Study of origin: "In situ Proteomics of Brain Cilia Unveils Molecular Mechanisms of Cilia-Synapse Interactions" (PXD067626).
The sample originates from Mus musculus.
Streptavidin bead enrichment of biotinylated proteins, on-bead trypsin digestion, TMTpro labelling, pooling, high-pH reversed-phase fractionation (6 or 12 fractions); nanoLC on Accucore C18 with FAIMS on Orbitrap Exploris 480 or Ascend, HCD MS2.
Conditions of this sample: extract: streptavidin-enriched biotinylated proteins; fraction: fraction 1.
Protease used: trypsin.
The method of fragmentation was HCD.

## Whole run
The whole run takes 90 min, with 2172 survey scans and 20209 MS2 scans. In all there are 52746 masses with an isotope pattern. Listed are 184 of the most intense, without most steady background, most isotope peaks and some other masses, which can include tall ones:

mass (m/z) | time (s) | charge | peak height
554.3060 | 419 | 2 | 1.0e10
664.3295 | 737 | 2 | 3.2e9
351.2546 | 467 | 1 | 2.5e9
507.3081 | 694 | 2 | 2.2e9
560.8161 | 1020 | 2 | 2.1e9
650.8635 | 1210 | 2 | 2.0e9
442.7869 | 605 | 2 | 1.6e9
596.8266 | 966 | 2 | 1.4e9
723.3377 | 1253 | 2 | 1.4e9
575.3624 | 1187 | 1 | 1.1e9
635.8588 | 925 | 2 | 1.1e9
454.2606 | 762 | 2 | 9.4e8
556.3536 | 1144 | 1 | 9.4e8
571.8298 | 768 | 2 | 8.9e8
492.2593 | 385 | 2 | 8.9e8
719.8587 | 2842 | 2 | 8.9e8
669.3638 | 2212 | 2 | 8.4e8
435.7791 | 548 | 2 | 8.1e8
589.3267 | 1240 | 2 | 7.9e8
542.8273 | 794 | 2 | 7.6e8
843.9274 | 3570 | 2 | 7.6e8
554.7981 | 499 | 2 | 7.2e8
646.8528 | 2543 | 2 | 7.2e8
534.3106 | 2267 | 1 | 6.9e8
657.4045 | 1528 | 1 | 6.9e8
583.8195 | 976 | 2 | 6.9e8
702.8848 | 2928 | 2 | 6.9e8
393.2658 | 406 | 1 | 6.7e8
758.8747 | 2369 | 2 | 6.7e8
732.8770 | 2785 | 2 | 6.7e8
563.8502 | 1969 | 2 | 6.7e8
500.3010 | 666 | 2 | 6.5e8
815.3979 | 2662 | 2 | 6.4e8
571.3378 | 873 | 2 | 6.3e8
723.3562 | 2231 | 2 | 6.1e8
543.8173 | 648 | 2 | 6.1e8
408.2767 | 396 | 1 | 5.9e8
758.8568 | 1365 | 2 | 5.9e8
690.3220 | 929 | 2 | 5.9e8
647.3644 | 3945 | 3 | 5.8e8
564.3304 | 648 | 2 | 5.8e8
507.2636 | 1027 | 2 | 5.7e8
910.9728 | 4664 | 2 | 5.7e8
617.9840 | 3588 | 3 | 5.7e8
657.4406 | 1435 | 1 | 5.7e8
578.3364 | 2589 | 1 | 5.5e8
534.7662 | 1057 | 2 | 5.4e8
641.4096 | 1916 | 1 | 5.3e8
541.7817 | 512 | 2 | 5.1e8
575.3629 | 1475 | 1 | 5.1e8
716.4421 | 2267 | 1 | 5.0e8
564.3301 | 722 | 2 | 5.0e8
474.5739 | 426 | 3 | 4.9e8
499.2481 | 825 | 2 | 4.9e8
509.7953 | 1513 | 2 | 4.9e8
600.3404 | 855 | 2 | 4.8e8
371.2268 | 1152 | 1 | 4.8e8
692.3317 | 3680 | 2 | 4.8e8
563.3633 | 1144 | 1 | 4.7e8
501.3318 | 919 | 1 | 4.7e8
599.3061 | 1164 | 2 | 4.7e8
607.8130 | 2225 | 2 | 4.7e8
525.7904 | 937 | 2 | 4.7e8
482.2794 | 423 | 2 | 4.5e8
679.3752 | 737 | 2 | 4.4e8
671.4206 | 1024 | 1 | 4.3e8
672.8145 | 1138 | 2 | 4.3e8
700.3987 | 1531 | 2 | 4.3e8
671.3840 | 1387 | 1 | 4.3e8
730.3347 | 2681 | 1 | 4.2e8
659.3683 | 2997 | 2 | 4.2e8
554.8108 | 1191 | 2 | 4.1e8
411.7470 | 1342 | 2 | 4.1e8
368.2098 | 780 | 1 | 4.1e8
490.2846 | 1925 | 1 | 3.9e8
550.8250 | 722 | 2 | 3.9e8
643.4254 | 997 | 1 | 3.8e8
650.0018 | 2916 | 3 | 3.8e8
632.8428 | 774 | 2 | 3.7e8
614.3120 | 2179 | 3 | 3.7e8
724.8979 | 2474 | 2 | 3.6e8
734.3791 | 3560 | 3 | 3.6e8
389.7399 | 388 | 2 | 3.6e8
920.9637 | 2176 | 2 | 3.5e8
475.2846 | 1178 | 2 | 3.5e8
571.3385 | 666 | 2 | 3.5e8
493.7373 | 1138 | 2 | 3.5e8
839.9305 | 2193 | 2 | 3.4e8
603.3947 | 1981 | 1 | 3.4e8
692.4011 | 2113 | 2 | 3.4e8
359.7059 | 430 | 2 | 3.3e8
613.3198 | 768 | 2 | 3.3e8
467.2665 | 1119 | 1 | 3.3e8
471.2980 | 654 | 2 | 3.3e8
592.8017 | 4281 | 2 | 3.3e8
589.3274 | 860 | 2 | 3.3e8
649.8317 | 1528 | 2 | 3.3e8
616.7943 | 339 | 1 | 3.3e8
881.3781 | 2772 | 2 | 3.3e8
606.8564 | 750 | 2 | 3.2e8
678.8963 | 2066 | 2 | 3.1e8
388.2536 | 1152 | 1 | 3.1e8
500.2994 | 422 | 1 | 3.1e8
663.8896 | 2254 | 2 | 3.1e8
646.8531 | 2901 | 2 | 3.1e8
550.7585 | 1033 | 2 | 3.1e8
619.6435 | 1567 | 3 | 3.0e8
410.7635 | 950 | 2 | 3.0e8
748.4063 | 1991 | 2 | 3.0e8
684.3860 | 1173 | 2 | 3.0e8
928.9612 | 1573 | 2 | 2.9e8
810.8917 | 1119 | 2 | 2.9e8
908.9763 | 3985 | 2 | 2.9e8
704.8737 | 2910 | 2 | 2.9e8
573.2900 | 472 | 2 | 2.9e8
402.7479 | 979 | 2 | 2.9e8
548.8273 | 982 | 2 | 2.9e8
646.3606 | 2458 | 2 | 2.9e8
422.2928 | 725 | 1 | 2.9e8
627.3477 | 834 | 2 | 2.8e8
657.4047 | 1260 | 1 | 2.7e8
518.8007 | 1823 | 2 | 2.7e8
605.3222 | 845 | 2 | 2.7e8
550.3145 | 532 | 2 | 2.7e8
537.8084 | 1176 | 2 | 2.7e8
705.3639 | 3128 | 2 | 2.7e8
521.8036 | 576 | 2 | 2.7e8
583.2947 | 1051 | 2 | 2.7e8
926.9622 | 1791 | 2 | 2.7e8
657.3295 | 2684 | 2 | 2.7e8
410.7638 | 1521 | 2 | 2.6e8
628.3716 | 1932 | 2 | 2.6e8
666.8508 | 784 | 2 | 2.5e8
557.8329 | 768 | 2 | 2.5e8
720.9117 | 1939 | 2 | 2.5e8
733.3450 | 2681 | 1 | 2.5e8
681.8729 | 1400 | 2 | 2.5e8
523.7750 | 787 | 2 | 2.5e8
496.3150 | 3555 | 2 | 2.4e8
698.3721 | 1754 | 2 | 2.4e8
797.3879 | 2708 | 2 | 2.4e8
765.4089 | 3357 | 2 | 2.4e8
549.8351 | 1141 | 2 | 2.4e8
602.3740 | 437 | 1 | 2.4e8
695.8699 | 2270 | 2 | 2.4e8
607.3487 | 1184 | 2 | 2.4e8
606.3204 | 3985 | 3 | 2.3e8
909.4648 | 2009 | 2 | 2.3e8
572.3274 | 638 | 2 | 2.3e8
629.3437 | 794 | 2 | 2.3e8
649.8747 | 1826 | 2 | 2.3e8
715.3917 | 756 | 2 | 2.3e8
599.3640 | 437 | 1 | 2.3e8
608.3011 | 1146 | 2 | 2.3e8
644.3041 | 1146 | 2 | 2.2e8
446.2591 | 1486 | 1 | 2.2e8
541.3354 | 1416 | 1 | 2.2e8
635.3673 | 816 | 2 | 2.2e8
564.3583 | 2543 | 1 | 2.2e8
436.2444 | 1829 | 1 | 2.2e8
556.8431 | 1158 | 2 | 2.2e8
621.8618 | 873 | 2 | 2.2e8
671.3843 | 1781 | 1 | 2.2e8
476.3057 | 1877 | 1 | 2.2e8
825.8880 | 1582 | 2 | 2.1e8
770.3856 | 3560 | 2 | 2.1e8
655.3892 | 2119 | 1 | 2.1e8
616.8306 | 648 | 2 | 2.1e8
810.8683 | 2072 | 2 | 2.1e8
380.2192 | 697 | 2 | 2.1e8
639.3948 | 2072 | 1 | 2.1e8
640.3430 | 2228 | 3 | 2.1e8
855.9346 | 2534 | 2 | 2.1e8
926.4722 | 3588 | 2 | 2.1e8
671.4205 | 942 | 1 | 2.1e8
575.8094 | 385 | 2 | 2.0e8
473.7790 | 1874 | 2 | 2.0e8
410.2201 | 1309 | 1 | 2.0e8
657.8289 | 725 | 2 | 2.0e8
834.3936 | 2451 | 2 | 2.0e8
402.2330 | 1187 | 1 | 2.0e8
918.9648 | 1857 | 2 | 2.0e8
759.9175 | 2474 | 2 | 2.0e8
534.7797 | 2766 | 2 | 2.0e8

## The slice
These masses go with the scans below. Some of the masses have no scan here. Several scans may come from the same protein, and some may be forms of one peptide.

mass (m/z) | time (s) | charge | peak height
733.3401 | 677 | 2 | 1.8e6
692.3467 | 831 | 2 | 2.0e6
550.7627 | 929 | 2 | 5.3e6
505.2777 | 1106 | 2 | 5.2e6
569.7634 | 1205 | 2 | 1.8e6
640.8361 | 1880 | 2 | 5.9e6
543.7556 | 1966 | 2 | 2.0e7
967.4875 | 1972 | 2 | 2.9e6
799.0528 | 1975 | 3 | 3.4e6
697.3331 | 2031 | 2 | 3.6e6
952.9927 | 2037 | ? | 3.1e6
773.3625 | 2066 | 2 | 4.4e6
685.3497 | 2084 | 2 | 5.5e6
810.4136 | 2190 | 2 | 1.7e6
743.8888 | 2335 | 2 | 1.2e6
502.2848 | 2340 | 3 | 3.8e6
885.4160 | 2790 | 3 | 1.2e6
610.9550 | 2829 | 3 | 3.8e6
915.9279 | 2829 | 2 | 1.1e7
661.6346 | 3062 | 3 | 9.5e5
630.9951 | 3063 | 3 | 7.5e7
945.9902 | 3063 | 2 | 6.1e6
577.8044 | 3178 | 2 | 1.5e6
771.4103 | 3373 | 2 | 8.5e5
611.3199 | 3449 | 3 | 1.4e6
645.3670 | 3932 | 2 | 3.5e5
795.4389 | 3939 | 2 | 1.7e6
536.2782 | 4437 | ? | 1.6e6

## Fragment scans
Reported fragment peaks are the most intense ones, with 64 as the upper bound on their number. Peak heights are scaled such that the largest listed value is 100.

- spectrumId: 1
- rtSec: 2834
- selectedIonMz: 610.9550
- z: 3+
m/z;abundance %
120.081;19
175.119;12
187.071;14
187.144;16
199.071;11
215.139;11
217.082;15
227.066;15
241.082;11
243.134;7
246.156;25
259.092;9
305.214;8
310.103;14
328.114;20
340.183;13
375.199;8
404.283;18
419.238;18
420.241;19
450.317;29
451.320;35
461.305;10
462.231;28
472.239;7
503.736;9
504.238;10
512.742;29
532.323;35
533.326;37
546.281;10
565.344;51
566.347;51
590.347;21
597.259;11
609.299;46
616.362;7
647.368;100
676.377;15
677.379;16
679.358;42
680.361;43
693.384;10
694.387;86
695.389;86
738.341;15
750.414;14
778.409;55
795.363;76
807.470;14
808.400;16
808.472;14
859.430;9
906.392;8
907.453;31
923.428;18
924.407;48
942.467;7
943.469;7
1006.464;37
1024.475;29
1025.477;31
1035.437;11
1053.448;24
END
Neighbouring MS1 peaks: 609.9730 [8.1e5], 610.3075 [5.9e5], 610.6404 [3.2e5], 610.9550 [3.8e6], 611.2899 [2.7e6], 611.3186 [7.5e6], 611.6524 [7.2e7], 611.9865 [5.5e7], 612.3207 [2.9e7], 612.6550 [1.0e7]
Sequence: (+304.21)-VGEGMEEGEFSEAR, probability 0.99
From: Tubulin alpha-1A chain (Tuba1a, P68369) (or a close relative)
What each peak is:
| m/z | ion |
|---|---|
| 120.081 | imm. F |
| 175.119 | y1 |
| 246.156 | y2 |
| 305.214 | cleaved tag |
| 375.199 | y3 |
| 404.283 | b1 |
| 461.305 | b2 |
| 462.231 | y4 |
| 590.347 | b3 |
| 609.299 | y5 |
| 647.368 | b4 |
| 738.341 | y6 |
| 750.414 | a5 |
| 778.409 | b5 |
| 795.363 | y7 |
| 906.392 | y8-H2O |
| 907.453 | b6 |
| 924.407 | y8 |
| 1035.437 | y9-H2O |
| 1053.448 | y9 |

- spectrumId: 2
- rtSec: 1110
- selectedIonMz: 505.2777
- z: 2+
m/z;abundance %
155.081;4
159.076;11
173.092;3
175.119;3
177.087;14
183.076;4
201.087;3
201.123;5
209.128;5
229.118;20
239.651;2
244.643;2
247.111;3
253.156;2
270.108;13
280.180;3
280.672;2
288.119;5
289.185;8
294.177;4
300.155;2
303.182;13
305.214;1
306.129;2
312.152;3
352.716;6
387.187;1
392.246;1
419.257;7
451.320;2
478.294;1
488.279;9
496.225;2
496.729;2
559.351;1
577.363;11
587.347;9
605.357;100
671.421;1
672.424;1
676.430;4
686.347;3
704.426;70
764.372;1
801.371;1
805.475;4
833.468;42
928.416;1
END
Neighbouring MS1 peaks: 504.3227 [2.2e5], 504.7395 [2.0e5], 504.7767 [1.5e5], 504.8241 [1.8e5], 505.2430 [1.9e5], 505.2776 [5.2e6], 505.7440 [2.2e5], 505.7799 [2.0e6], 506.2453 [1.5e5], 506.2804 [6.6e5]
Sequence: (+304.21)-NSVVEAS, probability 0.95
From: 14-3-3 protein eta (Ywhah, P68510)
What each peak is:
| m/z | ion |
|---|---|
| 159.076 | y2-H2O |
| 173.092 | int. EA-CO |
| 177.087 | y2 |
| 183.076 | int. EA-H2O |
| 201.087 | int. EA |
| 201.123 | int. VE-CO |
| 229.118 | int. VE |
| 288.119 | y3-H2O |
| 300.155 | int. VEA |
| 305.214 | cleaved tag |
| 306.129 | y3 |
| 387.187 | y4-H2O |
| 419.257 | b1 |
| 478.294 | a2 |
| 488.279 | b2-H2O |
| 577.363 | a3 |
| 587.347 | b3-H2O |
| 605.357 | b3 |
| 676.430 | a4 |
| 704.426 | b4 |
| 805.475 | a5 |
| 833.468 | b5 |

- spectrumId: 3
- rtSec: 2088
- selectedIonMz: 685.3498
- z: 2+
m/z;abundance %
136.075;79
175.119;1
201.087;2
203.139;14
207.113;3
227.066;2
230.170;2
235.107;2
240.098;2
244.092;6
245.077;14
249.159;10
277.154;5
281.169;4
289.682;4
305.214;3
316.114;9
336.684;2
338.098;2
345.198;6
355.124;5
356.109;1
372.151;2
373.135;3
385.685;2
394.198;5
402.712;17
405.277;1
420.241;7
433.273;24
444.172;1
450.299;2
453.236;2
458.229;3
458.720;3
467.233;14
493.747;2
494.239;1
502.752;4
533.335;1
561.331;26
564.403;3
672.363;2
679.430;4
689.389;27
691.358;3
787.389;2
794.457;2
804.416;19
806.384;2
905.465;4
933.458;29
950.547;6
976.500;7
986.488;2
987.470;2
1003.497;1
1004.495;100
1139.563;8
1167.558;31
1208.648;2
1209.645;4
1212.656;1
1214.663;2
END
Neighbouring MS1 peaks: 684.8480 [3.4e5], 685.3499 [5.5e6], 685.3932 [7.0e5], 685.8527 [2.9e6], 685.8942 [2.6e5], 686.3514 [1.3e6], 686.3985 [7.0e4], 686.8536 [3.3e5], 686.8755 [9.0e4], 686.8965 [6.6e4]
Sequence: (+304.21)-QQQDEAYLA, probability 0.99
From: FAS-associated factor 2 (Faf2, Q3TDN2)
What each peak is:
| m/z | ion |
|---|---|
| 136.075 | imm. Y |
| 201.087 | int. EA |
| 203.139 | y2 |
| 207.113 | int. AY-CO |
| 227.066 | int. DE-H2O |
| 235.107 | int. AY |
| 244.092 | int. QD |
| 245.077 | int. DE |
| 249.159 | int. YL-CO |
| 277.154 | int. YL |
| 305.214 | cleaved tag |
| 316.114 | int. DEA |
| 355.124 | int. QDE-H2O |
| 372.151 | int. QQD |
| 373.135 | int. QDE |
| 405.277 | a1 |
| 433.273 | b1 |
| 444.172 | int. QDEA |
| 533.335 | a2 |
| 561.331 | b2 |
| 672.363 | b3-NH3 |
| 689.389 | b3 |
| 787.389 | b4-NH3 |
| 804.416 | b4 |
| 905.465 | a5 |
| 933.458 | b5 |
| 976.500 | a6 |
| 986.488 | b6-H2O |
| 987.470 | b6-NH3 |
| 1004.495 | b6 |
| 1139.563 | a7 |
| 1167.558 | b7 |

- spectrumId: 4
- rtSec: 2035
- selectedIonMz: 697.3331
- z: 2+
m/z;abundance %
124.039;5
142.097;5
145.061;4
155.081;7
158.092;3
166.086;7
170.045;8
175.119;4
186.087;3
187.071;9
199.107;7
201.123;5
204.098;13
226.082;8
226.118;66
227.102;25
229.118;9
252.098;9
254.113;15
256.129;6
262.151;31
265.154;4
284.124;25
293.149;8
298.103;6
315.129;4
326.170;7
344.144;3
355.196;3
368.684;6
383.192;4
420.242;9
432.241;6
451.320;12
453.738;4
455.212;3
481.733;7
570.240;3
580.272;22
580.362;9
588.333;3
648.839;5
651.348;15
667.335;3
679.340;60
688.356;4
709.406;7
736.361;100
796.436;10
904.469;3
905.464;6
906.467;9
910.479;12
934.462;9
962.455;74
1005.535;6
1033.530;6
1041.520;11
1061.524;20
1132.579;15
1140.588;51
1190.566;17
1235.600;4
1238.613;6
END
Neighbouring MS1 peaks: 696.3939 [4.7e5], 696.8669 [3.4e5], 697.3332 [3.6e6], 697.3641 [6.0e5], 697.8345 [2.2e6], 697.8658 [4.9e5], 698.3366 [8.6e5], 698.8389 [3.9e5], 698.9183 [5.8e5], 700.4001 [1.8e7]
Sequence: (+304.21)-DC(+57.02)VGPEVENA, probability 0.99
From: Phosphoglycerate kinase 1 (Pgk1, P09411)
What each peak is:
| m/z | ion |
|---|---|
| 155.081 | int. GP |
| 186.087 | y2-H2O |
| 187.071 | y2-NH3 |
| 199.107 | int. PE-CO |
| 201.123 | int. EV-CO |
| 204.098 | y2 |
| 227.102 | int. PE |
| 229.118 | int. EV |
| 284.124 | int. GPE |
| 315.129 | y3-H2O |
| 326.170 | int. PEV |
| 383.192 | int. VGPE |
| 420.242 | b1 |
| 455.212 | int. PEVE |
| 580.272 | b2 |
| 651.348 | a3 |
| 679.340 | b3 |
| 736.361 | b4 |
| 934.462 | a6 |
| 962.455 | b6 |
| 1033.530 | a7 |
| 1061.524 | b7 |
| 1190.566 | b8 |

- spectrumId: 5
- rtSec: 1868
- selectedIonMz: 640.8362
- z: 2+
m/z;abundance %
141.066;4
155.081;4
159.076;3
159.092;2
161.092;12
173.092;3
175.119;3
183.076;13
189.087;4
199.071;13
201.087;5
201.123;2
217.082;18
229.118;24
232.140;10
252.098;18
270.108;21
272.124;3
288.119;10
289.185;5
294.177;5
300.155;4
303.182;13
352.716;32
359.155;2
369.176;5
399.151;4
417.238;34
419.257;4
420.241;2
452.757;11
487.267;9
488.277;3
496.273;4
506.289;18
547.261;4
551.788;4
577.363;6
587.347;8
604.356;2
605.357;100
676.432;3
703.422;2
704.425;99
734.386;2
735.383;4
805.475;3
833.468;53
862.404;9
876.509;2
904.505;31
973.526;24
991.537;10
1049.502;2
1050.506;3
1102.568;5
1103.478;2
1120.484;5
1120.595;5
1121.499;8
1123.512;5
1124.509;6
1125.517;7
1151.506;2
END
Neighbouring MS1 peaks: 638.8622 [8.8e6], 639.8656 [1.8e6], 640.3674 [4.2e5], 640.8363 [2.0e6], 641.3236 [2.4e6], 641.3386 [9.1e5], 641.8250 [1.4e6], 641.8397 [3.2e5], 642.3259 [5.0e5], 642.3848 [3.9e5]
Against scan 2, the neutral mass is about 271.12 Da heavier. Recurring here: that scan's b1, b3, b4 and b5.
Sequence: (+304.21)-NSVVEASEAA, probability 0.99
From: 14-3-3 protein eta (Ywhah, P68510)
What each peak is:
| m/z | ion |
|---|---|
| 141.066 | int. AS-H2O |
| 159.076 | int. AS |
| 161.092 | y2 |
| 173.092 | int. EA-CO |
| 183.076 | int. EA-H2O |
| 189.087 | int. SE-CO |
| 199.071 | int. SE-H2O |
| 201.087 | int. EA |
| 201.123 | int. VE-CO |
| 217.082 | int. SE |
| 229.118 | int. VE |
| 270.108 | int. EAS-H2O |
| 272.124 | y3-H2O |
| 288.119 | int. EAS |
| 300.155 | int. VEA |
| 359.155 | y4-H2O |
| 419.257 | b1 |
| 488.277 | b2-H2O |
| 506.289 | b2 |
| 577.363 | a3 |
| 587.347 | b3-H2O |
| 605.357 | b3 |
| 676.432 | a4 |
| 704.425 | b4 |
| 805.475 | a5 |
| 833.468 | b5 |
| 876.509 | a6 |
| 904.505 | b6 |
| 973.526 | b7-H2O |
| 991.537 | b7 |
| 1102.568 | b8-H2O |

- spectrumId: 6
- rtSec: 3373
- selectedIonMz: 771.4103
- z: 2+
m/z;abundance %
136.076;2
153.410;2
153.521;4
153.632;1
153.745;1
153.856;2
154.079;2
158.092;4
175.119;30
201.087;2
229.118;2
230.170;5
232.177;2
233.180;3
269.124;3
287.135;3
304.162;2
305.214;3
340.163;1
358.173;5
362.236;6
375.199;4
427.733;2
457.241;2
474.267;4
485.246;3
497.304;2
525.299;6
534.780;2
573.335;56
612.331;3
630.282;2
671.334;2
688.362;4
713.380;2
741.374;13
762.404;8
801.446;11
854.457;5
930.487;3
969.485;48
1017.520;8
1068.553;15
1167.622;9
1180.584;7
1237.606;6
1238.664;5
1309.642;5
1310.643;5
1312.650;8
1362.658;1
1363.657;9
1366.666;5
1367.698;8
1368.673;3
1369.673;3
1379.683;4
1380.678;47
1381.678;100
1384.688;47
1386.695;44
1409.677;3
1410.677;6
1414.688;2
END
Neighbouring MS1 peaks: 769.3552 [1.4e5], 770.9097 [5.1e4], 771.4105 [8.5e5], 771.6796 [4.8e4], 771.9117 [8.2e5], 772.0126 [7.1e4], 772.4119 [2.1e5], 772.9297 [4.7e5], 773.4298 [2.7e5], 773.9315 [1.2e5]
Sequence: (+304.21)-GYSELDVVAER, probability 0.99
From: Spermatogenesis-associated protein 2 (Spata2, Q8K004)
What each peak is:
| m/z | ion |
|---|---|
| 136.076 | imm. Y |
| 158.092 | y1-NH3 |
| 175.119 | y1 |
| 201.087 | int. AE |
| 229.118 | int. LD |
| 287.135 | y2-NH3 |
| 304.162 | y2 |
| 305.214 | cleaved tag |
| 358.173 | y3-NH3 |
| 362.236 | b1 |
| 375.199 | y3 |
| 457.241 | y4-NH3 |
| 474.267 | y4 |
| 497.304 | a2 |
| 525.299 | b2 |
| 573.335 | y5 |
| 612.331 | b3 |
| 671.334 | y6-NH3 |
| 688.362 | y6 |
| 713.380 | a4 |
| 741.374 | b4 |
| 762.404 | p-H2O^2 |
| 801.446 | y7 |
| 854.457 | b5 |
| 930.487 | y8 |
| 969.485 | b6 |
| 1017.520 | y9 |
| 1068.553 | b7 |
| 1167.622 | b8 |
| 1180.584 | y10 |
| 1238.664 | b9 |
| 1367.698 | b10 |

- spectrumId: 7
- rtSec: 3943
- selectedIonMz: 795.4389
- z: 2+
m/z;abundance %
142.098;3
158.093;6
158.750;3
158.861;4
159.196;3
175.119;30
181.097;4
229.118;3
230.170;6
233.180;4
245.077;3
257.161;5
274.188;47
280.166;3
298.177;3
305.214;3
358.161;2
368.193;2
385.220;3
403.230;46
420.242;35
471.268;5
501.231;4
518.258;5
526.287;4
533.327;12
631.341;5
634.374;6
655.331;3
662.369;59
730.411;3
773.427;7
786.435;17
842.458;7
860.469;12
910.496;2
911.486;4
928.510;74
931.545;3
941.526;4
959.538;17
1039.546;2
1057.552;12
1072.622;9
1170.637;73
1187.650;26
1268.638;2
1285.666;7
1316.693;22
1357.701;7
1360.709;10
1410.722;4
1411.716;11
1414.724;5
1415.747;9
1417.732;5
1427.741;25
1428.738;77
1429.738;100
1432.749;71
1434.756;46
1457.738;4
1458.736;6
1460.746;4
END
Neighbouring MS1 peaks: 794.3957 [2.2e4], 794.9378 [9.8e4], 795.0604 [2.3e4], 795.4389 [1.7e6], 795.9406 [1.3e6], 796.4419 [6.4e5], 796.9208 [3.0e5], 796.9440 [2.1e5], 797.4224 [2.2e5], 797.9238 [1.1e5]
Sequence: (+304.21)-DLEPTVIDEVR, probability 0.99
From: Tubulin alpha-1A chain (Tuba1a, P68369) (or a close relative)
What each peak is:
| m/z | ion |
|---|---|
| 158.093 | y1-NH3 |
| 175.119 | y1 |
| 229.118 | int. ID |
| 245.077 | int. DE |
| 257.161 | y2-NH3 |
| 274.188 | y2 |
| 280.166 | int. PTV-H2O |
| 298.177 | int. PTV |
| 305.214 | cleaved tag |
| 358.161 | int. IDE |
| 385.220 | y3-H2O |
| 403.230 | y3 |
| 420.242 | b1 |
| 501.231 | y4-NH3 |
| 518.258 | y4 |
| 526.287 | int. PTVID |
| 533.327 | b2 |
| 631.341 | y5 |
| 634.374 | a3 |
| 655.331 | int. PTVIDE |
| 662.369 | b3 |
| 730.411 | y6 |
| 786.435 | p-H2O^2 |
| 842.458 | b5-H2O |
| 860.469 | b5 |
| 910.496 | y8-H2O |
| 911.486 | y8-NH3 |
| 928.510 | y8 |
| 931.545 | a6 |
| 941.526 | b6-H2O |
| 959.538 | b6 |
| 1039.546 | y9-H2O |
| 1057.552 | y9 |
| 1072.622 | b7 |
| 1170.637 | y10 |
| 1187.650 | b8 |
| 1316.693 | b9 |

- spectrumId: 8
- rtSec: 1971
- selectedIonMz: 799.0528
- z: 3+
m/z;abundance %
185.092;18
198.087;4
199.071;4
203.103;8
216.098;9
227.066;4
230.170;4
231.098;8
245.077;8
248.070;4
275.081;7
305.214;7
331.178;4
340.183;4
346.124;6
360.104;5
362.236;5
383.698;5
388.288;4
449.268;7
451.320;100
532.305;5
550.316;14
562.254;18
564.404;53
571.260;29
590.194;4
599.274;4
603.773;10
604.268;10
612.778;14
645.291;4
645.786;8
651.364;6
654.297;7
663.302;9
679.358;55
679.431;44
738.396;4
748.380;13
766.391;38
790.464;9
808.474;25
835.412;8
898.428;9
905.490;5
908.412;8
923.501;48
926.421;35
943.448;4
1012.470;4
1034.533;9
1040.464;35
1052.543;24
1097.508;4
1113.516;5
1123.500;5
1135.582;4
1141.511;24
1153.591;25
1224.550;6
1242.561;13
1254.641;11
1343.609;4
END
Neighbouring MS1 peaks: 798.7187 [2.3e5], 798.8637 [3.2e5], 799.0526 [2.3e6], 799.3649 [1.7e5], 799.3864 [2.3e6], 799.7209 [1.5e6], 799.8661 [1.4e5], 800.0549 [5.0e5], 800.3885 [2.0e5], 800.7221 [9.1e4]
Sequence: (+304.21)-GSTESC(+57.02)NTTTEDEDLK(+304.21), probability 0.99
From: Calcium/calmodulin-dependent protein kinase type II subunit gamma (Camk2g, Q923T9)
What each peak is:
| m/z | ion |
|---|---|
| 185.092 | int. TT-H2O |
| 198.087 | int. NT-H2O |
| 203.103 | int. TT |
| 216.098 | int. NT |
| 227.066 | int. ED-H2O |
| 231.098 | int. TE |
| 245.077 | int. ED |
| 248.070 | int. SC(+57.02) |
| 275.081 | int. C(+57.02)N |
| 305.214 | cleaved tag |
| 346.124 | int. TED |
| 360.104 | int. DED |
| 362.236 | b1 |
| 449.268 | b2 |
| 451.320 | y1 |
| 532.305 | b3-H2O |
| 550.316 | b3 |
| 564.404 | y2 |
| 651.364 | a4 |
| 679.358 | b4 |
| 679.431 | y3 |
| 738.396 | a5 |
| 748.380 | b5-H2O |
| 766.391 | b5 |
| 790.464 | y4-H2O |
| 808.474 | y4 |
| 898.428 | a6 |
| 905.490 | y5-H2O |
| 908.412 | b6-H2O |
| 923.501 | y5 |
| 926.421 | b6 |
| 1012.470 | a7 |
| 1034.533 | y6-H2O |
| 1040.464 | b7 |
| 1052.543 | y6 |
| 1113.516 | a8 |
| 1123.500 | b8-H2O |
| 1135.582 | y7-H2O |
| 1141.511 | b8 |
| 1153.591 | y7 |
| 1224.550 | b9-H2O |
| 1242.561 | b9 |
| 1254.641 | y8 |
| 1343.609 | b10 |

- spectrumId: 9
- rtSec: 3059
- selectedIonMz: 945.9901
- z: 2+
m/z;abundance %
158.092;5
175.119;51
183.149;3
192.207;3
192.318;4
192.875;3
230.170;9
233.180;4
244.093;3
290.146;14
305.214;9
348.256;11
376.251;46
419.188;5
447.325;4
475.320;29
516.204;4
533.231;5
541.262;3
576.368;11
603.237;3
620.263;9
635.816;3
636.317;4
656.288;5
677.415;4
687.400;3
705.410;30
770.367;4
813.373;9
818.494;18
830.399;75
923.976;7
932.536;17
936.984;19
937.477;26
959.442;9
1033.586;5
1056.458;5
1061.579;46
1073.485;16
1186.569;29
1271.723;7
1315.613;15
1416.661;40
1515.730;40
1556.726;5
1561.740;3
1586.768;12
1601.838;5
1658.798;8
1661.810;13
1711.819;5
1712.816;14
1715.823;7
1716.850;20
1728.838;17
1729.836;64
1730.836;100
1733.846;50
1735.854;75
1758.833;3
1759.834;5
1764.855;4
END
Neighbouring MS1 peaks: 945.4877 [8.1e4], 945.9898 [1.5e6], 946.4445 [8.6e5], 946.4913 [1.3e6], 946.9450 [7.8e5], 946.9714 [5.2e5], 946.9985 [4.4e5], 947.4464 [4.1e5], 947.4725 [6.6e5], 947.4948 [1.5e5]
Sequence: (+304.21)-AVTELNEPLSNEDR, probability 0.99
From: 14-3-3 protein eta (Ywhah, P68510)
What each peak is:
| m/z | ion |
|---|---|
| 158.092 | y1-NH3 |
| 175.119 | y1 |
| 244.093 | int. NE |
| 290.146 | y2 |
| 305.214 | cleaved tag |
| 348.256 | a1 |
| 376.251 | b1 |
| 419.188 | y3 |
| 447.325 | a2 |
| 475.320 | b2 |
| 516.204 | y4-NH3 |
| 533.231 | y4 |
| 541.262 | int. PLSNE |
| 576.368 | b3 |
| 603.237 | y5-NH3 |
| 620.263 | y5 |
| 656.288 | int. PLSNED |
| 677.415 | a4 |
| 687.400 | b4-H2O |
| 705.410 | b4 |
| 813.373 | y7-NH3 |
| 818.494 | b5 |
| 830.399 | y7 |
| 932.536 | b6 |
| 936.984 | p-H2O^2 |
| 937.477 | p-NH3^2 |
| 959.442 | y8 |
| 1033.586 | a7 |
| 1056.458 | y9-NH3 |
| 1061.579 | b7 |
| 1073.485 | y9 |
| 1186.569 | y10 |
| 1271.723 | b9 |
| 1315.613 | y11 |
| 1416.661 | y12 |
| 1515.730 | y13 |
| 1601.838 | b12 |
| 1716.850 | b13 |

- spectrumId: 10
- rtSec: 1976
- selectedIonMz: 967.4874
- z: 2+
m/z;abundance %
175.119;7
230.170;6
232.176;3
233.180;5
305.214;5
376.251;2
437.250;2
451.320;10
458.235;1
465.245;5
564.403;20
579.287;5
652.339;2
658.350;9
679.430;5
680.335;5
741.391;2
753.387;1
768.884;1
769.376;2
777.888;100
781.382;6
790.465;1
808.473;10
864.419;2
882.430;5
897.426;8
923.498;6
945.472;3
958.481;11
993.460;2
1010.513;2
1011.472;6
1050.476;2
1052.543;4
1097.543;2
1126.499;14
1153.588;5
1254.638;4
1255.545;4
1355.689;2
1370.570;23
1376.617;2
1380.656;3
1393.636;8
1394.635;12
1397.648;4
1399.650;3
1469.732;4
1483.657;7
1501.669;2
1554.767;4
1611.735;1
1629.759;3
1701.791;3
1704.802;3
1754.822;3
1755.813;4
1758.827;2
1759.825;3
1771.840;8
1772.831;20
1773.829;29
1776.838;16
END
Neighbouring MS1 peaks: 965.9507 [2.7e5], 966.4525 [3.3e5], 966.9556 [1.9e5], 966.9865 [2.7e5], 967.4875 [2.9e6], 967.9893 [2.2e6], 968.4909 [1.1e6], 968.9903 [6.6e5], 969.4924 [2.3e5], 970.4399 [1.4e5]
Relative to scan 8, this peptide measures about 461.18 Da lighter. Shared peaks include scan 8's y1, y2, y3, y4, y5, y6, y7 and y8. Moved by the same mass: scan 8's b6 to 465.245 (b1 here), b7 to 579.287 (b2 here), b8 to 680.335 (b3 here), b9 to 781.382 (b4 here), b10 to 882.430 (b5 here).
Sequence: (+304.21)-C(+57.02)NTTTEDEDLK(+304.21), probability 0.99
From: Calcium/calmodulin-dependent protein kinase type II subunit gamma (Camk2g, Q923T9)
What each peak is:
| m/z | ion |
|---|---|
| 305.214 | cleaved tag |
| 437.250 | a1 |
| 451.320 | y1 |
| 465.245 | b1 |
| 564.403 | y2 |
| 579.287 | b2 |
| 652.339 | a3 |
| 679.430 | y3 |
| 680.335 | b3 |
| 753.387 | a4 |
| 781.382 | b4 |
| 790.465 | y4-H2O |
| 808.473 | y4 |
| 864.419 | b5-H2O |
| 882.430 | b5 |
| 923.498 | y5 |
| 958.481 | p-H2O^2 |
| 993.460 | b6-H2O |
| 1011.472 | b6 |
| 1052.543 | y6 |
| 1126.499 | b7 |
| 1153.588 | y7 |
| 1254.638 | y8 |
| 1255.545 | b8 |
| 1355.689 | y9 |
| 1370.570 | b9 |
| 1469.732 | y10 |
| 1483.657 | b10 |

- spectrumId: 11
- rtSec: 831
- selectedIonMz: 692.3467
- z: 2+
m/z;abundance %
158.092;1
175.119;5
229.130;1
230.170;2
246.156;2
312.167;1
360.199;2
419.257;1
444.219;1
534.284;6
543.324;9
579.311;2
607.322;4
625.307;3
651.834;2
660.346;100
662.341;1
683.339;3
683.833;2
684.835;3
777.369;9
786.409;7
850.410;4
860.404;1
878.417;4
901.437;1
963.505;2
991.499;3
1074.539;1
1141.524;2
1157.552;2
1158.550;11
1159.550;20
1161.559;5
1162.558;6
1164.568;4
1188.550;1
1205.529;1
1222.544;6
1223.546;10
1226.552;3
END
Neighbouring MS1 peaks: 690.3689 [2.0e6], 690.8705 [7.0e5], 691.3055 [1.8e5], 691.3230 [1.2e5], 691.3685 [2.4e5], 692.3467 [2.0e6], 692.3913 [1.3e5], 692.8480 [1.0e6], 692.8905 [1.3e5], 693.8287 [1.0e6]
Sequence: (+304.21)-NDQDTLM(+15.99)AR, probability 0.99
From: Inositol polyphosphate-4-phosphatase type I A (Inpp4a, Q9EPW0)
What each peak is:
| m/z | ion |
|---|---|
| 158.092 | y1-NH3 |
| 175.119 | y1 |
| 229.130 | y2-NH3 |
| 246.156 | y2 |
| 419.257 | b1 |
| 534.284 | b2 |
| 543.324 | y5-CH4SO |
| 607.322 | y5 |
| 660.346 | p-CH4SO^2 |
| 662.341 | b3 |
| 683.339 | p-H2O^2 |
| 683.833 | p-NH3^2 |
| 777.369 | b4 |
| 786.409 | y7-CH4SO |
| 850.410 | y7 |
| 860.404 | b5-H2O |
| 878.417 | b5 |
| 901.437 | y8-CH4SO |
| 963.505 | a6 |
| 991.499 | b6 |
| 1074.539 | b7-CH4SO |

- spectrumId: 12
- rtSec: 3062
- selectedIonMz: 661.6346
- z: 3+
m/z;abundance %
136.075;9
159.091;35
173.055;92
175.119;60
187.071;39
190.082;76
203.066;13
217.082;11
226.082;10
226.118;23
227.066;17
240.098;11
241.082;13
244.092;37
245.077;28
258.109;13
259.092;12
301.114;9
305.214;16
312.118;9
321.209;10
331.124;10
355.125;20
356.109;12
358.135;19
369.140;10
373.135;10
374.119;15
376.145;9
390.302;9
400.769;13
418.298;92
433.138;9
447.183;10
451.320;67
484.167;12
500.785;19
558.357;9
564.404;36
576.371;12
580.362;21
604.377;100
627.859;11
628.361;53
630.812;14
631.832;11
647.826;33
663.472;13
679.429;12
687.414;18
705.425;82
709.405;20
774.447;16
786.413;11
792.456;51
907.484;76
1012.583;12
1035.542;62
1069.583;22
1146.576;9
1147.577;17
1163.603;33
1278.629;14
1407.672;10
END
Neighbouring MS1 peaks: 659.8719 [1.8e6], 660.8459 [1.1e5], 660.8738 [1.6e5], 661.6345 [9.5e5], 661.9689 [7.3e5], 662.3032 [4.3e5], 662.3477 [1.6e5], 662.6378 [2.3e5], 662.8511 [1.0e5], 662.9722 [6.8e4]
Sequence: (+304.21)-LWTSDQQDEEAGEGN, probability 0.99
From: 14-3-3 protein eta (Ywhah, P68510)
What each peak is:
| m/z | ion |
|---|---|
| 159.091 | imm. W |
| 173.055 | y2-NH3 |
| 187.071 | int. GE |
| 190.082 | y2 |
| 203.066 | int. SD |
| 217.082 | int. DE-CO |
| 227.066 | int. DE-H2O |
| 240.098 | int. EAG-H2O |
| 241.082 | int. EE-H2O |
| 244.092 | int. DQ |
| 245.077 | int. DE |
| 258.109 | int. EAG |
| 259.092 | int. EE |
| 301.114 | y3-H2O |
| 305.214 | cleaved tag |
| 331.124 | int. SDQ |
| 355.125 | int. QDE-H2O |
| 356.109 | int. DEE-H2O |
| 358.135 | y4-H2O |
| 373.135 | int. QDE |
| 374.119 | int. DEE |
| 376.145 | y4 |
| 390.302 | a1 |
| 418.298 | b1 |
| 447.183 | y5 |
| 604.377 | b2 |
| 687.414 | b3-H2O |
| 705.425 | b3 |
| 774.447 | b4-H2O |
| 792.456 | b4 |
| 907.484 | b5 |
| 1035.542 | b6 |
| 1146.576 | b7-NH3 |
| 1163.603 | b7 |
| 1278.629 | b8 |
| 1407.672 | b9 |

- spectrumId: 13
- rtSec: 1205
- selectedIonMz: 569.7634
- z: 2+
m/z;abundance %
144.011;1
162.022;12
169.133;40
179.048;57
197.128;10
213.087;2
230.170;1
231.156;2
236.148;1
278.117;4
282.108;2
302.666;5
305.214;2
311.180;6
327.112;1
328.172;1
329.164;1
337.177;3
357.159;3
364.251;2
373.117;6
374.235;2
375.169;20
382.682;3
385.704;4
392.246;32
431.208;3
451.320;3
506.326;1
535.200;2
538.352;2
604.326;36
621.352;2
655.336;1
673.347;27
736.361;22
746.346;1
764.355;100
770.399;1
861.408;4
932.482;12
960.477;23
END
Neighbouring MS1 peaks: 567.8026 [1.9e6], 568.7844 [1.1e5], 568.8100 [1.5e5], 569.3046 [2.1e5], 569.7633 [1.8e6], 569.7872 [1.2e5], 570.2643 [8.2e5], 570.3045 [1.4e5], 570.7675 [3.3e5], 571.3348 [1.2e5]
Sequence: (+304.21)-SPDC(+57.02)PVC(+57.02), probability 0.99
From: E3 ubiquitin-protein transferase MAEA (Maea, Q4VC33)
What each peak is:
| m/z | ion |
|---|---|
| 169.133 | int. PV-CO |
| 179.048 | y1 |
| 197.128 | int. PV |
| 213.087 | int. PD |
| 278.117 | y2 |
| 305.214 | cleaved tag |
| 357.159 | y3-H2O |
| 364.251 | a1 |
| 373.117 | int. PDC(+57.02) |
| 375.169 | y3 |
| 392.246 | b1 |
| 535.200 | y4 |
| 604.326 | b3 |
| 736.361 | a4 |
| 746.346 | b4-H2O |
| 764.355 | b4 |
| 861.408 | b5 |
| 932.482 | a6 |
| 960.477 | b6 |

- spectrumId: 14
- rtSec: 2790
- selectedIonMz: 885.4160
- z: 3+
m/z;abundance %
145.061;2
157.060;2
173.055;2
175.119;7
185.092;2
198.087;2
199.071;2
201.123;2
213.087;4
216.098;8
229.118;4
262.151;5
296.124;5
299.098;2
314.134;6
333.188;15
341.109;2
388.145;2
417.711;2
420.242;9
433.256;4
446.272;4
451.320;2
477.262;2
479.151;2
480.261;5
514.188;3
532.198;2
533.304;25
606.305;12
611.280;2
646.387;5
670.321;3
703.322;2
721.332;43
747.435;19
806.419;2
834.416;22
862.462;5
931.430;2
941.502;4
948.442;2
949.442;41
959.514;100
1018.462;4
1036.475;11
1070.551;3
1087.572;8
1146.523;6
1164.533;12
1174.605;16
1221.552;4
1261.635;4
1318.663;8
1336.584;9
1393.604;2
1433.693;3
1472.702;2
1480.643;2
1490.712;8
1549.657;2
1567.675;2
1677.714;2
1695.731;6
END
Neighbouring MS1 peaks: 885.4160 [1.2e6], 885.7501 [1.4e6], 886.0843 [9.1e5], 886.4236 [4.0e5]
Sequence: (+304.21)-DGEDLDSQGDGSSQPDTISIASR, probability 0.99
From: Triple functional domain protein (Trio, Q0KL02)
What each peak is:
| m/z | ion |
|---|---|
| 145.061 | int. GS |
| 173.055 | int. GD |
| 175.119 | y1 |
| 185.092 | int. PD-CO |
| 198.087 | int. SQ-H2O |
| 201.123 | int. IS |
| 213.087 | int. PD |
| 216.098 | int. SQ |
| 229.118 | int. DL |
| 262.151 | y2 |
| 296.124 | int. PDT-H2O |
| 314.134 | int. PDT |
| 333.188 | y3 |
| 388.145 | int. DSQG |
| 420.242 | b1 |
| 446.272 | y4 |
| 477.262 | b2 |
| 480.261 | y9^2 |
| 533.304 | y5 |
| 606.305 | b3 |
| 646.387 | y6 |
| 703.322 | b4-H2O |
| 721.332 | b4 |
| 747.435 | y7 |
| 806.419 | a5 |
| 834.416 | b5 |
| 862.462 | y8 |
| 931.430 | b6-H2O |
| 941.502 | y9-H2O |
| 949.442 | b6 |
| 959.514 | y9 |
| 1018.462 | b7-H2O |
| 1036.475 | b7 |
| 1070.551 | y10-NH3 |
| 1087.572 | y10 |
| 1146.523 | b8-H2O |
| 1164.533 | b8 |
| 1174.605 | y11 |
| 1221.552 | b9 |
| 1261.635 | y12 |
| 1318.663 | y13 |
| 1336.584 | b10 |
| 1393.604 | b11 |
| 1433.693 | y14 |
| 1472.702 | y15-H2O |
| 1480.643 | b12 |
| 1490.712 | y15 |
| 1549.657 | b13-H2O |
| 1567.675 | b13 |
| 1677.714 | b14-H2O |
| 1695.731 | b14 |

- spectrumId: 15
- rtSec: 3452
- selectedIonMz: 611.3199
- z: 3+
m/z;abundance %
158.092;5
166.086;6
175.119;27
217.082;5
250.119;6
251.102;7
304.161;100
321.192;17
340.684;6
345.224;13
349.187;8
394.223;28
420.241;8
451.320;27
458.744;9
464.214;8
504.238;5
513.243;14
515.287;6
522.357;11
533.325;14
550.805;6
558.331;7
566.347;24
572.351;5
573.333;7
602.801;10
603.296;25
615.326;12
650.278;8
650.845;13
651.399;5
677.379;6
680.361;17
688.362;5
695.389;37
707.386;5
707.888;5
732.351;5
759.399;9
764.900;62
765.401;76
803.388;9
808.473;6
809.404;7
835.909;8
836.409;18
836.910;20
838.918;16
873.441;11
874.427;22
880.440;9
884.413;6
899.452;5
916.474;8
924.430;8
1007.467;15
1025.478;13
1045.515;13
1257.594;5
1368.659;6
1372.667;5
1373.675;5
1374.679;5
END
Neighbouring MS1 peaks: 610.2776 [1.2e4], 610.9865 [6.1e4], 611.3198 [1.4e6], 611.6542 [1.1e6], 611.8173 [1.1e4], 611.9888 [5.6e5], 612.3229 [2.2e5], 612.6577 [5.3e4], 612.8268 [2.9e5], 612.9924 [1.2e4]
Sequence: (+304.21)-RNPDELAEALDER, probability 0.99
From: PDZ domain-containing protein GIPC1 (Gipc1, Q9Z0G0)
What each peak is:
| m/z | ion |
|---|---|
| 158.092 | y1-NH3 |
| 175.119 | y1 |
| 304.161 | y2 |
| 394.223 | b4^2 |
| 458.744 | b5^2 |
| 515.287 | b6^2 |
| 550.805 | b7^2 |
| 558.331 | b2-NH3 |
| 615.326 | b8^2 |
| 650.845 | b9^2 |
| 707.386 | b10^2 |
| 707.888 | b10^2+i |
| 732.351 | y6 |
| 764.900 | b11^2 |
| 765.401 | b11^2+i |
| 803.388 | y7 |
| 899.452 | b5-NH3 |
| 916.474 | b5 |
| 1045.515 | y9 |
| 1257.594 | y11 |

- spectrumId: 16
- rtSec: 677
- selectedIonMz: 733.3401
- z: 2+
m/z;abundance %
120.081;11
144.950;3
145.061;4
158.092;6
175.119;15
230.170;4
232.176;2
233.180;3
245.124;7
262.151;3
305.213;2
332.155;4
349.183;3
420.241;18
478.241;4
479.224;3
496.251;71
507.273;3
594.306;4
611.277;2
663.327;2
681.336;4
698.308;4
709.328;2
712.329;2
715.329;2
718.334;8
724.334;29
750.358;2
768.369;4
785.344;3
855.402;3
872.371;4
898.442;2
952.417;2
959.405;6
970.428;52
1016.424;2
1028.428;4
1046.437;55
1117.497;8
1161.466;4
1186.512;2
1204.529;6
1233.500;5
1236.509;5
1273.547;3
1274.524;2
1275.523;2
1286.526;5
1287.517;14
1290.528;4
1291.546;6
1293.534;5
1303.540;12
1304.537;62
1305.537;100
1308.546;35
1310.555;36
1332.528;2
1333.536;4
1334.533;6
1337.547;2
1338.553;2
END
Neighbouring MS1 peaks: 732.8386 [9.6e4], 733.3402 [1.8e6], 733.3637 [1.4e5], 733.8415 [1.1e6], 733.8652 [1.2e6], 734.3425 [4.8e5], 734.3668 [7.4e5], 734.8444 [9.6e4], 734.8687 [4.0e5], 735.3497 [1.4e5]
Sequence: (+304.21)-DSSSSSDFSSR, probability 0.99
From: Calmodulin-regulated spectrin-associated protein 2 (Camsap2, Q8C1B1)
What each peak is:
| m/z | ion |
|---|---|
| 120.081 | imm. F |
| 158.092 | y1-NH3 |
| 175.119 | y1 |
| 245.124 | y2-NH3 |
| 262.151 | y2 |
| 305.213 | cleaved tag |
| 332.155 | y3-NH3 |
| 349.183 | y3 |
| 420.241 | b1 |
| 478.241 | y4-H2O |
| 479.224 | y4-NH3 |
| 496.251 | y4 |
| 507.273 | b2 |
| 594.306 | b3 |
| 611.277 | y5 |
| 663.327 | b4-H2O |
| 681.336 | b4 |
| 698.308 | y6 |
| 724.334 | p-H2O^2 |
| 750.358 | b5-H2O |
| 768.369 | b5 |
| 785.344 | y7 |
| 855.402 | b6 |
| 872.371 | y8 |
| 952.417 | b7-H2O |
| 959.405 | y9 |
| 970.428 | b7 |
| 1028.428 | y10-H2O |
| 1046.437 | y10 |
| 1117.497 | b8 |
| 1186.512 | b9-H2O |
| 1204.529 | b9 |
| 1273.547 | b10-H2O |

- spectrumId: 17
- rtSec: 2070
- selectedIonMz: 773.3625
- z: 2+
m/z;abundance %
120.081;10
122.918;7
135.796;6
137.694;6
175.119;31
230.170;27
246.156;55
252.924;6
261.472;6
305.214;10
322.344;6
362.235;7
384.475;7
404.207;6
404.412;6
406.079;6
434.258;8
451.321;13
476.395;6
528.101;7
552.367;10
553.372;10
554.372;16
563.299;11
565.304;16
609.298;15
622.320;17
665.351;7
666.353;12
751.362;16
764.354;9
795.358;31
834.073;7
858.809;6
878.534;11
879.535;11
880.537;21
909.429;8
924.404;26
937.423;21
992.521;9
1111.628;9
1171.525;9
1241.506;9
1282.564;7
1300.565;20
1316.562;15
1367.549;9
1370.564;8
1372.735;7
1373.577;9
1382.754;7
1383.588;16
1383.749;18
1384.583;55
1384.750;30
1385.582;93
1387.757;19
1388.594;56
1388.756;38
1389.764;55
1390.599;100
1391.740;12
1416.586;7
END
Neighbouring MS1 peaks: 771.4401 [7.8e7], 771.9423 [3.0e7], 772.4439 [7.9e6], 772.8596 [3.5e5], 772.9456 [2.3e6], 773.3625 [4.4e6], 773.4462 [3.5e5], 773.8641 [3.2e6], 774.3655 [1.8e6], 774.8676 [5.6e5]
Compared with scan 1, this peptide measures about 285.13 Da lighter. Recurring here: that scan's y1, y2, y5, y7 and y8. Moved by the same mass: that scan's b4 to 362.235 (b1 here), b6 to 622.320 (b3 here).
Sequence: (+304.21)-GMEEGEFSEAR, probability 0.99
From: Tubulin alpha-1A chain (Tuba1a, P68369) (or a close relative)
What each peak is:
| m/z | ion |
|---|---|
| 120.081 | imm. F |
| 175.119 | y1 |
| 246.156 | y2 |
| 305.214 | cleaved tag |
| 362.235 | b1 |
| 609.298 | y5 |
| 622.320 | b3 |
| 751.362 | b4 |
| 764.354 | p-H2O^2 |
| 795.358 | y7 |
| 909.429 | a6 |
| 924.404 | y8 |
| 937.423 | b6 |
| 1171.525 | b8 |
| 1282.564 | b9-H2O |
| 1300.565 | b9 |

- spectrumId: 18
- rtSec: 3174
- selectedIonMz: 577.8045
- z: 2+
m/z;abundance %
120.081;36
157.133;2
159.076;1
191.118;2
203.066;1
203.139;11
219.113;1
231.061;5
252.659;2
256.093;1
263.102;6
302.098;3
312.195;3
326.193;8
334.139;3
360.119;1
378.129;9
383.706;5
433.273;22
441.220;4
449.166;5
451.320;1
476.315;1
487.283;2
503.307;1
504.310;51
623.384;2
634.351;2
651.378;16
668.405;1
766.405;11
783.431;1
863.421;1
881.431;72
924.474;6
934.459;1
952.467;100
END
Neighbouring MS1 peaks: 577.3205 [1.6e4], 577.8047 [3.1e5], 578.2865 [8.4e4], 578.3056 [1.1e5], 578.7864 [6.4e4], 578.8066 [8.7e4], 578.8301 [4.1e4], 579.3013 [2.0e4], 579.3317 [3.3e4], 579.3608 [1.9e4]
Sequence: (+304.21)-QAFDDAIA, probability 0.99
From: 14-3-3 protein eta (Ywhah, P68510) (or a close relative)
What each peak is:
| m/z | ion |
|---|---|
| 120.081 | imm. F |
| 191.118 | int. AF-CO |
| 203.066 | int. DD-CO |
| 203.139 | y2 |
| 219.113 | int. AF |
| 231.061 | int. DD |
| 263.102 | int. FD |
| 302.098 | int. DDA |
| 334.139 | int. AFD |
| 378.129 | int. FDD |
| 433.273 | b1 |
| 449.166 | int. AFDD |
| 476.315 | a2 |
| 487.283 | b2-NH3 |
| 504.310 | b2 |
| 623.384 | a3 |
| 634.351 | b3-NH3 |
| 651.378 | b3 |
| 766.405 | b4 |
| 863.421 | b5-H2O |
| 881.431 | b5 |
| 924.474 | a6 |
| 934.459 | b6-H2O |
| 952.467 | b6 |

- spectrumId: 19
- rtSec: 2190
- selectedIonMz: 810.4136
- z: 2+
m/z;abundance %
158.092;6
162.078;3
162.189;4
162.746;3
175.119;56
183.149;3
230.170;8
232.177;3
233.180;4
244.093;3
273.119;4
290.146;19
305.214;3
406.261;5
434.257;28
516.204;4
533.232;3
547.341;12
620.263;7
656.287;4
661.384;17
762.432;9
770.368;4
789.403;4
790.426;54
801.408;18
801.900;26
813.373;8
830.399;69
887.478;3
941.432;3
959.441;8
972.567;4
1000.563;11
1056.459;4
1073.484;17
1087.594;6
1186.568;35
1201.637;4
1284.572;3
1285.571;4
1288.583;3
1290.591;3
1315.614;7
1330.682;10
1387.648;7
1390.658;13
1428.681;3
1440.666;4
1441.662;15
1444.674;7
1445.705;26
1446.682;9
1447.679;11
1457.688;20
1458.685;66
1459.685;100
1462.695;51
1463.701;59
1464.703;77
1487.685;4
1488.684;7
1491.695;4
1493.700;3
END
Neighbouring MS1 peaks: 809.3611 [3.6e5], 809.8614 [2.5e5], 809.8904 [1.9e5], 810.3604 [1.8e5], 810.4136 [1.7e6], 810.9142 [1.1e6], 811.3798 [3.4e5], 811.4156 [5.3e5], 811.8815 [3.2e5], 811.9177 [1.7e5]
Compared with scan 9, this peptide measures about 271.15 Da lighter. The peaks in common include that scan's y1, y2, y4, y5, y7, y8, y9 and y10. Shifted by that mass: scan 9's b4 to 434.257 (b1 here), b5 to 547.341 (b2 here), b6 to 661.384 (b3 here), b7 to 790.426 (b4 here), b9 to 1000.563 (b6 here).
Sequence: (+304.21)-ELNEPLSNEDR, probability 0.99
From: 14-3-3 protein eta (Ywhah, P68510)
What each peak is:
| m/z | ion |
|---|---|
| 158.092 | y1-NH3 |
| 175.119 | y1 |
| 244.093 | int. NE |
| 273.119 | y2-NH3 |
| 290.146 | y2 |
| 305.214 | cleaved tag |
| 406.261 | a1 |
| 434.257 | b1 |
| 516.204 | y4-NH3 |
| 533.232 | y4 |
| 547.341 | b2 |
| 620.263 | y5 |
| 656.287 | int. PLSNED |
| 661.384 | b3 |
| 762.432 | a4 |
| 790.426 | b4 |
| 801.408 | p-H2O^2 |
| 801.900 | p-NH3^2 |
| 813.373 | y7-NH3 |
| 830.399 | y7 |
| 887.478 | b5 |
| 941.432 | y8-H2O |
| 959.441 | y8 |
| 972.567 | a6 |
| 1000.563 | b6 |
| 1056.459 | y9-NH3 |
| 1073.484 | y9 |
| 1087.594 | b7 |
| 1186.568 | y10 |
| 1201.637 | b8 |
| 1330.682 | b9 |
| 1428.681 | b10-NH3 |
| 1445.705 | b10 |

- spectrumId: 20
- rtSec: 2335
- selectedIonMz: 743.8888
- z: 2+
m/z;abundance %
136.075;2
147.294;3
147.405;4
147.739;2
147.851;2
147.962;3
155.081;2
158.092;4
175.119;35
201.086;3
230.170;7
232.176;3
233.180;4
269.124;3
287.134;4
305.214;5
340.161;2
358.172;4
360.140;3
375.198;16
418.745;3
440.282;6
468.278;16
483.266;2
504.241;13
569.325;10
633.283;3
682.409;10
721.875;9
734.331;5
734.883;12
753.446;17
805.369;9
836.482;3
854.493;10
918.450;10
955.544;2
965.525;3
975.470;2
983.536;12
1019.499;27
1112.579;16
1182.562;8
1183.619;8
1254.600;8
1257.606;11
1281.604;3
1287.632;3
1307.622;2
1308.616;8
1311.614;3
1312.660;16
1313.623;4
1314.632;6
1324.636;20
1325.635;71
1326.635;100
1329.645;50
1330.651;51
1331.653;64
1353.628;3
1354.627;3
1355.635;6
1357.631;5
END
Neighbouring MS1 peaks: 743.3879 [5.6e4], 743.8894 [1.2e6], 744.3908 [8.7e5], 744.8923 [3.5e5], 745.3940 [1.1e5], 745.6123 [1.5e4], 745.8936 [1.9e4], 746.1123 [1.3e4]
Sequence: (+304.21)-YTLATEEAER, probability 0.99
From: COP9 signalosome complex subunit 6 (Cops6, O88545)
What each peak is:
| m/z | ion |
|---|---|
| 136.075 | imm. Y |
| 158.092 | y1-NH3 |
| 175.119 | y1 |
| 287.134 | y2-NH3 |
| 305.214 | cleaved tag |
| 358.172 | y3-NH3 |
| 360.140 | int. TEE |
| 375.198 | y3 |
| 440.282 | a1 |
| 468.278 | b1 |
| 504.241 | y4 |
| 569.325 | b2 |
| 633.283 | y5 |
| 682.409 | b3 |
| 734.331 | y6 |
| 734.883 | p-H2O^2 |
| 753.446 | b4 |
| 805.369 | y7 |
| 836.482 | b5-H2O |
| 854.493 | b5 |
| 918.450 | y8 |
| 955.544 | a6 |
| 965.525 | b6-H2O |
| 983.536 | b6 |
| 1019.499 | y9 |
| 1112.579 | b7 |
| 1183.619 | b8 |
| 1312.660 | b9 |

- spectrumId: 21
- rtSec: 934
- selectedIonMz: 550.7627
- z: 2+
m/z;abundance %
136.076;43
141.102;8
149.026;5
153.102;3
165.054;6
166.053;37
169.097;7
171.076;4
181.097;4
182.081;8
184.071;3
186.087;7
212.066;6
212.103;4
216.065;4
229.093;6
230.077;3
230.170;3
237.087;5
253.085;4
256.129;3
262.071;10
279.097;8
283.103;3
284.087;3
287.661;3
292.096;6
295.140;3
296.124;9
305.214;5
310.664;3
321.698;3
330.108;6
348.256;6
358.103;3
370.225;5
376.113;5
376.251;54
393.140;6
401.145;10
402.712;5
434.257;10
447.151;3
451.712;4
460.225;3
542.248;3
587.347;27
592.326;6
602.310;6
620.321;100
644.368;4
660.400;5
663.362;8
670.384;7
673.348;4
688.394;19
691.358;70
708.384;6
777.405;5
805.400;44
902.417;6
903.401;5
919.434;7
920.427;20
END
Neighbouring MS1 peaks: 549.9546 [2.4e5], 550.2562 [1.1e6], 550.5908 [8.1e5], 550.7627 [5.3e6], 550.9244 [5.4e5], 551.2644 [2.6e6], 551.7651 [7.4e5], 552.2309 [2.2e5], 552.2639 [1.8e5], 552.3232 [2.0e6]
Sequence: (+304.21)-EDAANNY, probability 0.98
From: Tubulin alpha-1A chain (Tuba1a, P68369) (or a close relative)
What each peak is:
| m/z | ion |
|---|---|
| 136.076 | imm. Y |
| 182.081 | y1 |
| 186.087 | int. AN |
| 229.093 | int. NN |
| 279.097 | y2-NH3 |
| 296.124 | y2 |
| 305.214 | cleaved tag |
| 393.140 | y3-NH3 |
| 434.257 | b1 |
| 542.248 | p-NH3^2 |
| 592.326 | a3 |
| 602.310 | b3-H2O |
| 620.321 | b3 |
| 663.362 | a4 |
| 673.348 | b4-H2O |
| 691.358 | b4 |
| 777.405 | a5 |
| 805.400 | b5 |
| 902.417 | b6-NH3 |

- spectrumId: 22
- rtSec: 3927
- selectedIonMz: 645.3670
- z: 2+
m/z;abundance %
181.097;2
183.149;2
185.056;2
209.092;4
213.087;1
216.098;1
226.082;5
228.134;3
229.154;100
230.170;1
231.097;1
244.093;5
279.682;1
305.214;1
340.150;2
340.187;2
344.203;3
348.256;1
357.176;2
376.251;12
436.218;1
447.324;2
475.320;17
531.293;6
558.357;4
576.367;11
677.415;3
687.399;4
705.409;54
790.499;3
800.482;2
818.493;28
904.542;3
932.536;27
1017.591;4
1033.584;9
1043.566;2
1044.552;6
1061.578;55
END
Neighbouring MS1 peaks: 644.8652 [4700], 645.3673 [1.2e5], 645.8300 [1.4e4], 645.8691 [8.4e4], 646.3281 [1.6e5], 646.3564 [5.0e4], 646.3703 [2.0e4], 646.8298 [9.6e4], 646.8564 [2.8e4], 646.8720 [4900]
Against scan 9, this peptide measures about 601.25 Da lighter. The peaks in common include that scan's b1, b2, b3, b4, b5, b6 and b7. Shifted by that mass: scan 9's y7 to 229.154 (y2 here).
Sequence: (+304.21)-AVTELNEPL, probability 0.99
From: 14-3-3 protein eta (Ywhah, P68510)
What each peak is:
| m/z | ion |
|---|---|
| 213.087 | int. TE-H2O |
| 216.098 | int. NE-CO |
| 226.082 | int. NE-H2O |
| 228.134 | int. LN |
| 229.154 | y2 |
| 231.097 | int. TE |
| 244.093 | int. NE |
| 305.214 | cleaved tag |
| 340.187 | y3-H2O |
| 348.256 | a1 |
| 357.176 | int. ELN |
| 376.251 | b1 |
| 447.324 | a2 |
| 475.320 | b2 |
| 558.357 | b3-H2O |
| 576.367 | b3 |
| 677.415 | a4 |
| 687.399 | b4-H2O |
| 705.409 | b4 |
| 790.499 | a5 |
| 800.482 | b5-H2O |
| 818.493 | b5 |
| 904.542 | a6 |
| 932.536 | b6 |
| 1033.584 | a7 |
| 1043.566 | b7-H2O |
| 1044.552 | b7-NH3 |
| 1061.578 | b7 |

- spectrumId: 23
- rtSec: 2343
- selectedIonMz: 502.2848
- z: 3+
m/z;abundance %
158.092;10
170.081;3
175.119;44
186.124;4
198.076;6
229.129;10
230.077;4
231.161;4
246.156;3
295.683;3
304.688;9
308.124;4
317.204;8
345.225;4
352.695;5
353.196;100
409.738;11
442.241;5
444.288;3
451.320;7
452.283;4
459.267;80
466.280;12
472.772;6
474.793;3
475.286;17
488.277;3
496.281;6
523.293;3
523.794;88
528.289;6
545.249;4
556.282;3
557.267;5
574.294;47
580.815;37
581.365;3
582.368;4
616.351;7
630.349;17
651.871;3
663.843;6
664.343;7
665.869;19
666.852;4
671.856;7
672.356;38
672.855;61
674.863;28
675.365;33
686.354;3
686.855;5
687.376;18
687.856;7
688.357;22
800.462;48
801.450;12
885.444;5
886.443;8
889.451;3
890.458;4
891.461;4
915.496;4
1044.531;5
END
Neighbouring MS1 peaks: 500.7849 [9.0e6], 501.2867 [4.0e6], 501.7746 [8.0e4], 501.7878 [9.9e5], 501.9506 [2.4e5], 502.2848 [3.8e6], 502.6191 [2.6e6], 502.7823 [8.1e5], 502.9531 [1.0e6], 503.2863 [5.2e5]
Sequence: (+304.21)-STPDLLRDQR, probability 0.60; else (+304.21)-RPGSRGSWAAR, probability 0.05
From: Cingulin (Cgn, P59242), if the peptide is right
What each peak is (top candidate):
| m/z | ion |
|---|---|
| 158.092 | y1-NH3 |
| 175.119 | y1 |
| 475.286 | b2-H2O |
| 496.281 | p-H2O^3 |
| 556.282 | y4-H2O |
| 557.267 | y4-NH3 |
| 574.294 | y4 |
| 665.869 | b9^2 |
| 687.376 | y5 |
| 800.462 | y6 |
| 915.496 | y7 |

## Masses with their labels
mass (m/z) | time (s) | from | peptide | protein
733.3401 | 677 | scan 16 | (+304.21)-DSSSSSDFSSR | Camsap2
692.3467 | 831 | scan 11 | (+304.21)-NDQDTLM(+15.99)AR | Inpp4a
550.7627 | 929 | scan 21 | (+304.21)-EDAANNY | Tuba1a (or a close relative)
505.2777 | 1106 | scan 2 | (+304.21)-NSVVEAS | Ywhah
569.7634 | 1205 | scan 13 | (+304.21)-SPDC(+57.02)PVC(+57.02) | Maea
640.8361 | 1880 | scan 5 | (+304.21)-NSVVEASEAA | Ywhah
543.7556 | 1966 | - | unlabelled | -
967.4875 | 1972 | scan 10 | (+304.21)-C(+57.02)NTTTEDEDLK(+304.21) | Camk2g
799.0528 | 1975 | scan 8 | (+304.21)-GSTESC(+57.02)NTTTEDEDLK(+304.21) | Camk2g
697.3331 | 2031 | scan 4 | (+304.21)-DC(+57.02)VGPEVENA | Pgk1
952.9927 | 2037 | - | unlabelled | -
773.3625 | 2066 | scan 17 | (+304.21)-GMEEGEFSEAR | Tuba1a (or a close relative)
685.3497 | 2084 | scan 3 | (+304.21)-QQQDEAYLA | Faf2
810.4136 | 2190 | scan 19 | (+304.21)-ELNEPLSNEDR | Ywhah
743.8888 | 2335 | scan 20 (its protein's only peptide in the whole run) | (+304.21)-YTLATEEAER | Cops6 (rests on one peptide)
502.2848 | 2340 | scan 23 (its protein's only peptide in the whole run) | (+304.21)-STPDLLRDQR (uncertain) | Cgn, if the peptide is right (rests on one peptide)
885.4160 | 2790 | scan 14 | (+304.21)-DGEDLDSQGDGSSQPDTISIASR | Trio
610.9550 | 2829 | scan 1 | (+304.21)-VGEGMEEGEFSEAR | Tuba1a (or a close relative)
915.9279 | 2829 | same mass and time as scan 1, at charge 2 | (+304.21)-VGEGMEEGEFSEAR | Tuba1a (or a close relative)
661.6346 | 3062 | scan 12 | (+304.21)-LWTSDQQDEEAGEGN | Ywhah
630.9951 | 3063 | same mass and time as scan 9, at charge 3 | (+304.21)-AVTELNEPLSNEDR | Ywhah
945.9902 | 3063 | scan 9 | (+304.21)-AVTELNEPLSNEDR | Ywhah
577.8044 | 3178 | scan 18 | (+304.21)-QAFDDAIA | Ywhah (or a close relative)
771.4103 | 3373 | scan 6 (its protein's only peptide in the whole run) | (+304.21)-GYSELDVVAER | Spata2 (rests on one peptide)
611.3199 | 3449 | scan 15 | (+304.21)-RNPDELAEALDER | Gipc1
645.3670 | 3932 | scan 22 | (+304.21)-AVTELNEPL | Ywhah
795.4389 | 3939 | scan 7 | (+304.21)-DLEPTVIDEVR | Tuba1a (or a close relative)
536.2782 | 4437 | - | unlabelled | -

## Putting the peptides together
- Scans 1, 7, 17 and 21: 4 peptides of Tubulin alpha-1A chain (Tuba1a, P68369). These scans cover residues 69-79, 97-103 and 409-422 of its 451 residues. Each could also come from a close relative.
- Scans 2, 5, 9, 12, 18, 19 and 22: 7 peptides of 14-3-3 protein eta (Ywhah, P68510). These scans cover residues 29-42, 144-153, 199-206 and 232-246 of its 246 residues. 1 of the peptides could also come from a close relative.
- Scans 8 and 10: 2 peptides of Calcium/calmodulin-dependent protein kinase type II subunit gamma (Camk2g, Q923T9). These scans cover residues 380-395 of its 529 residues.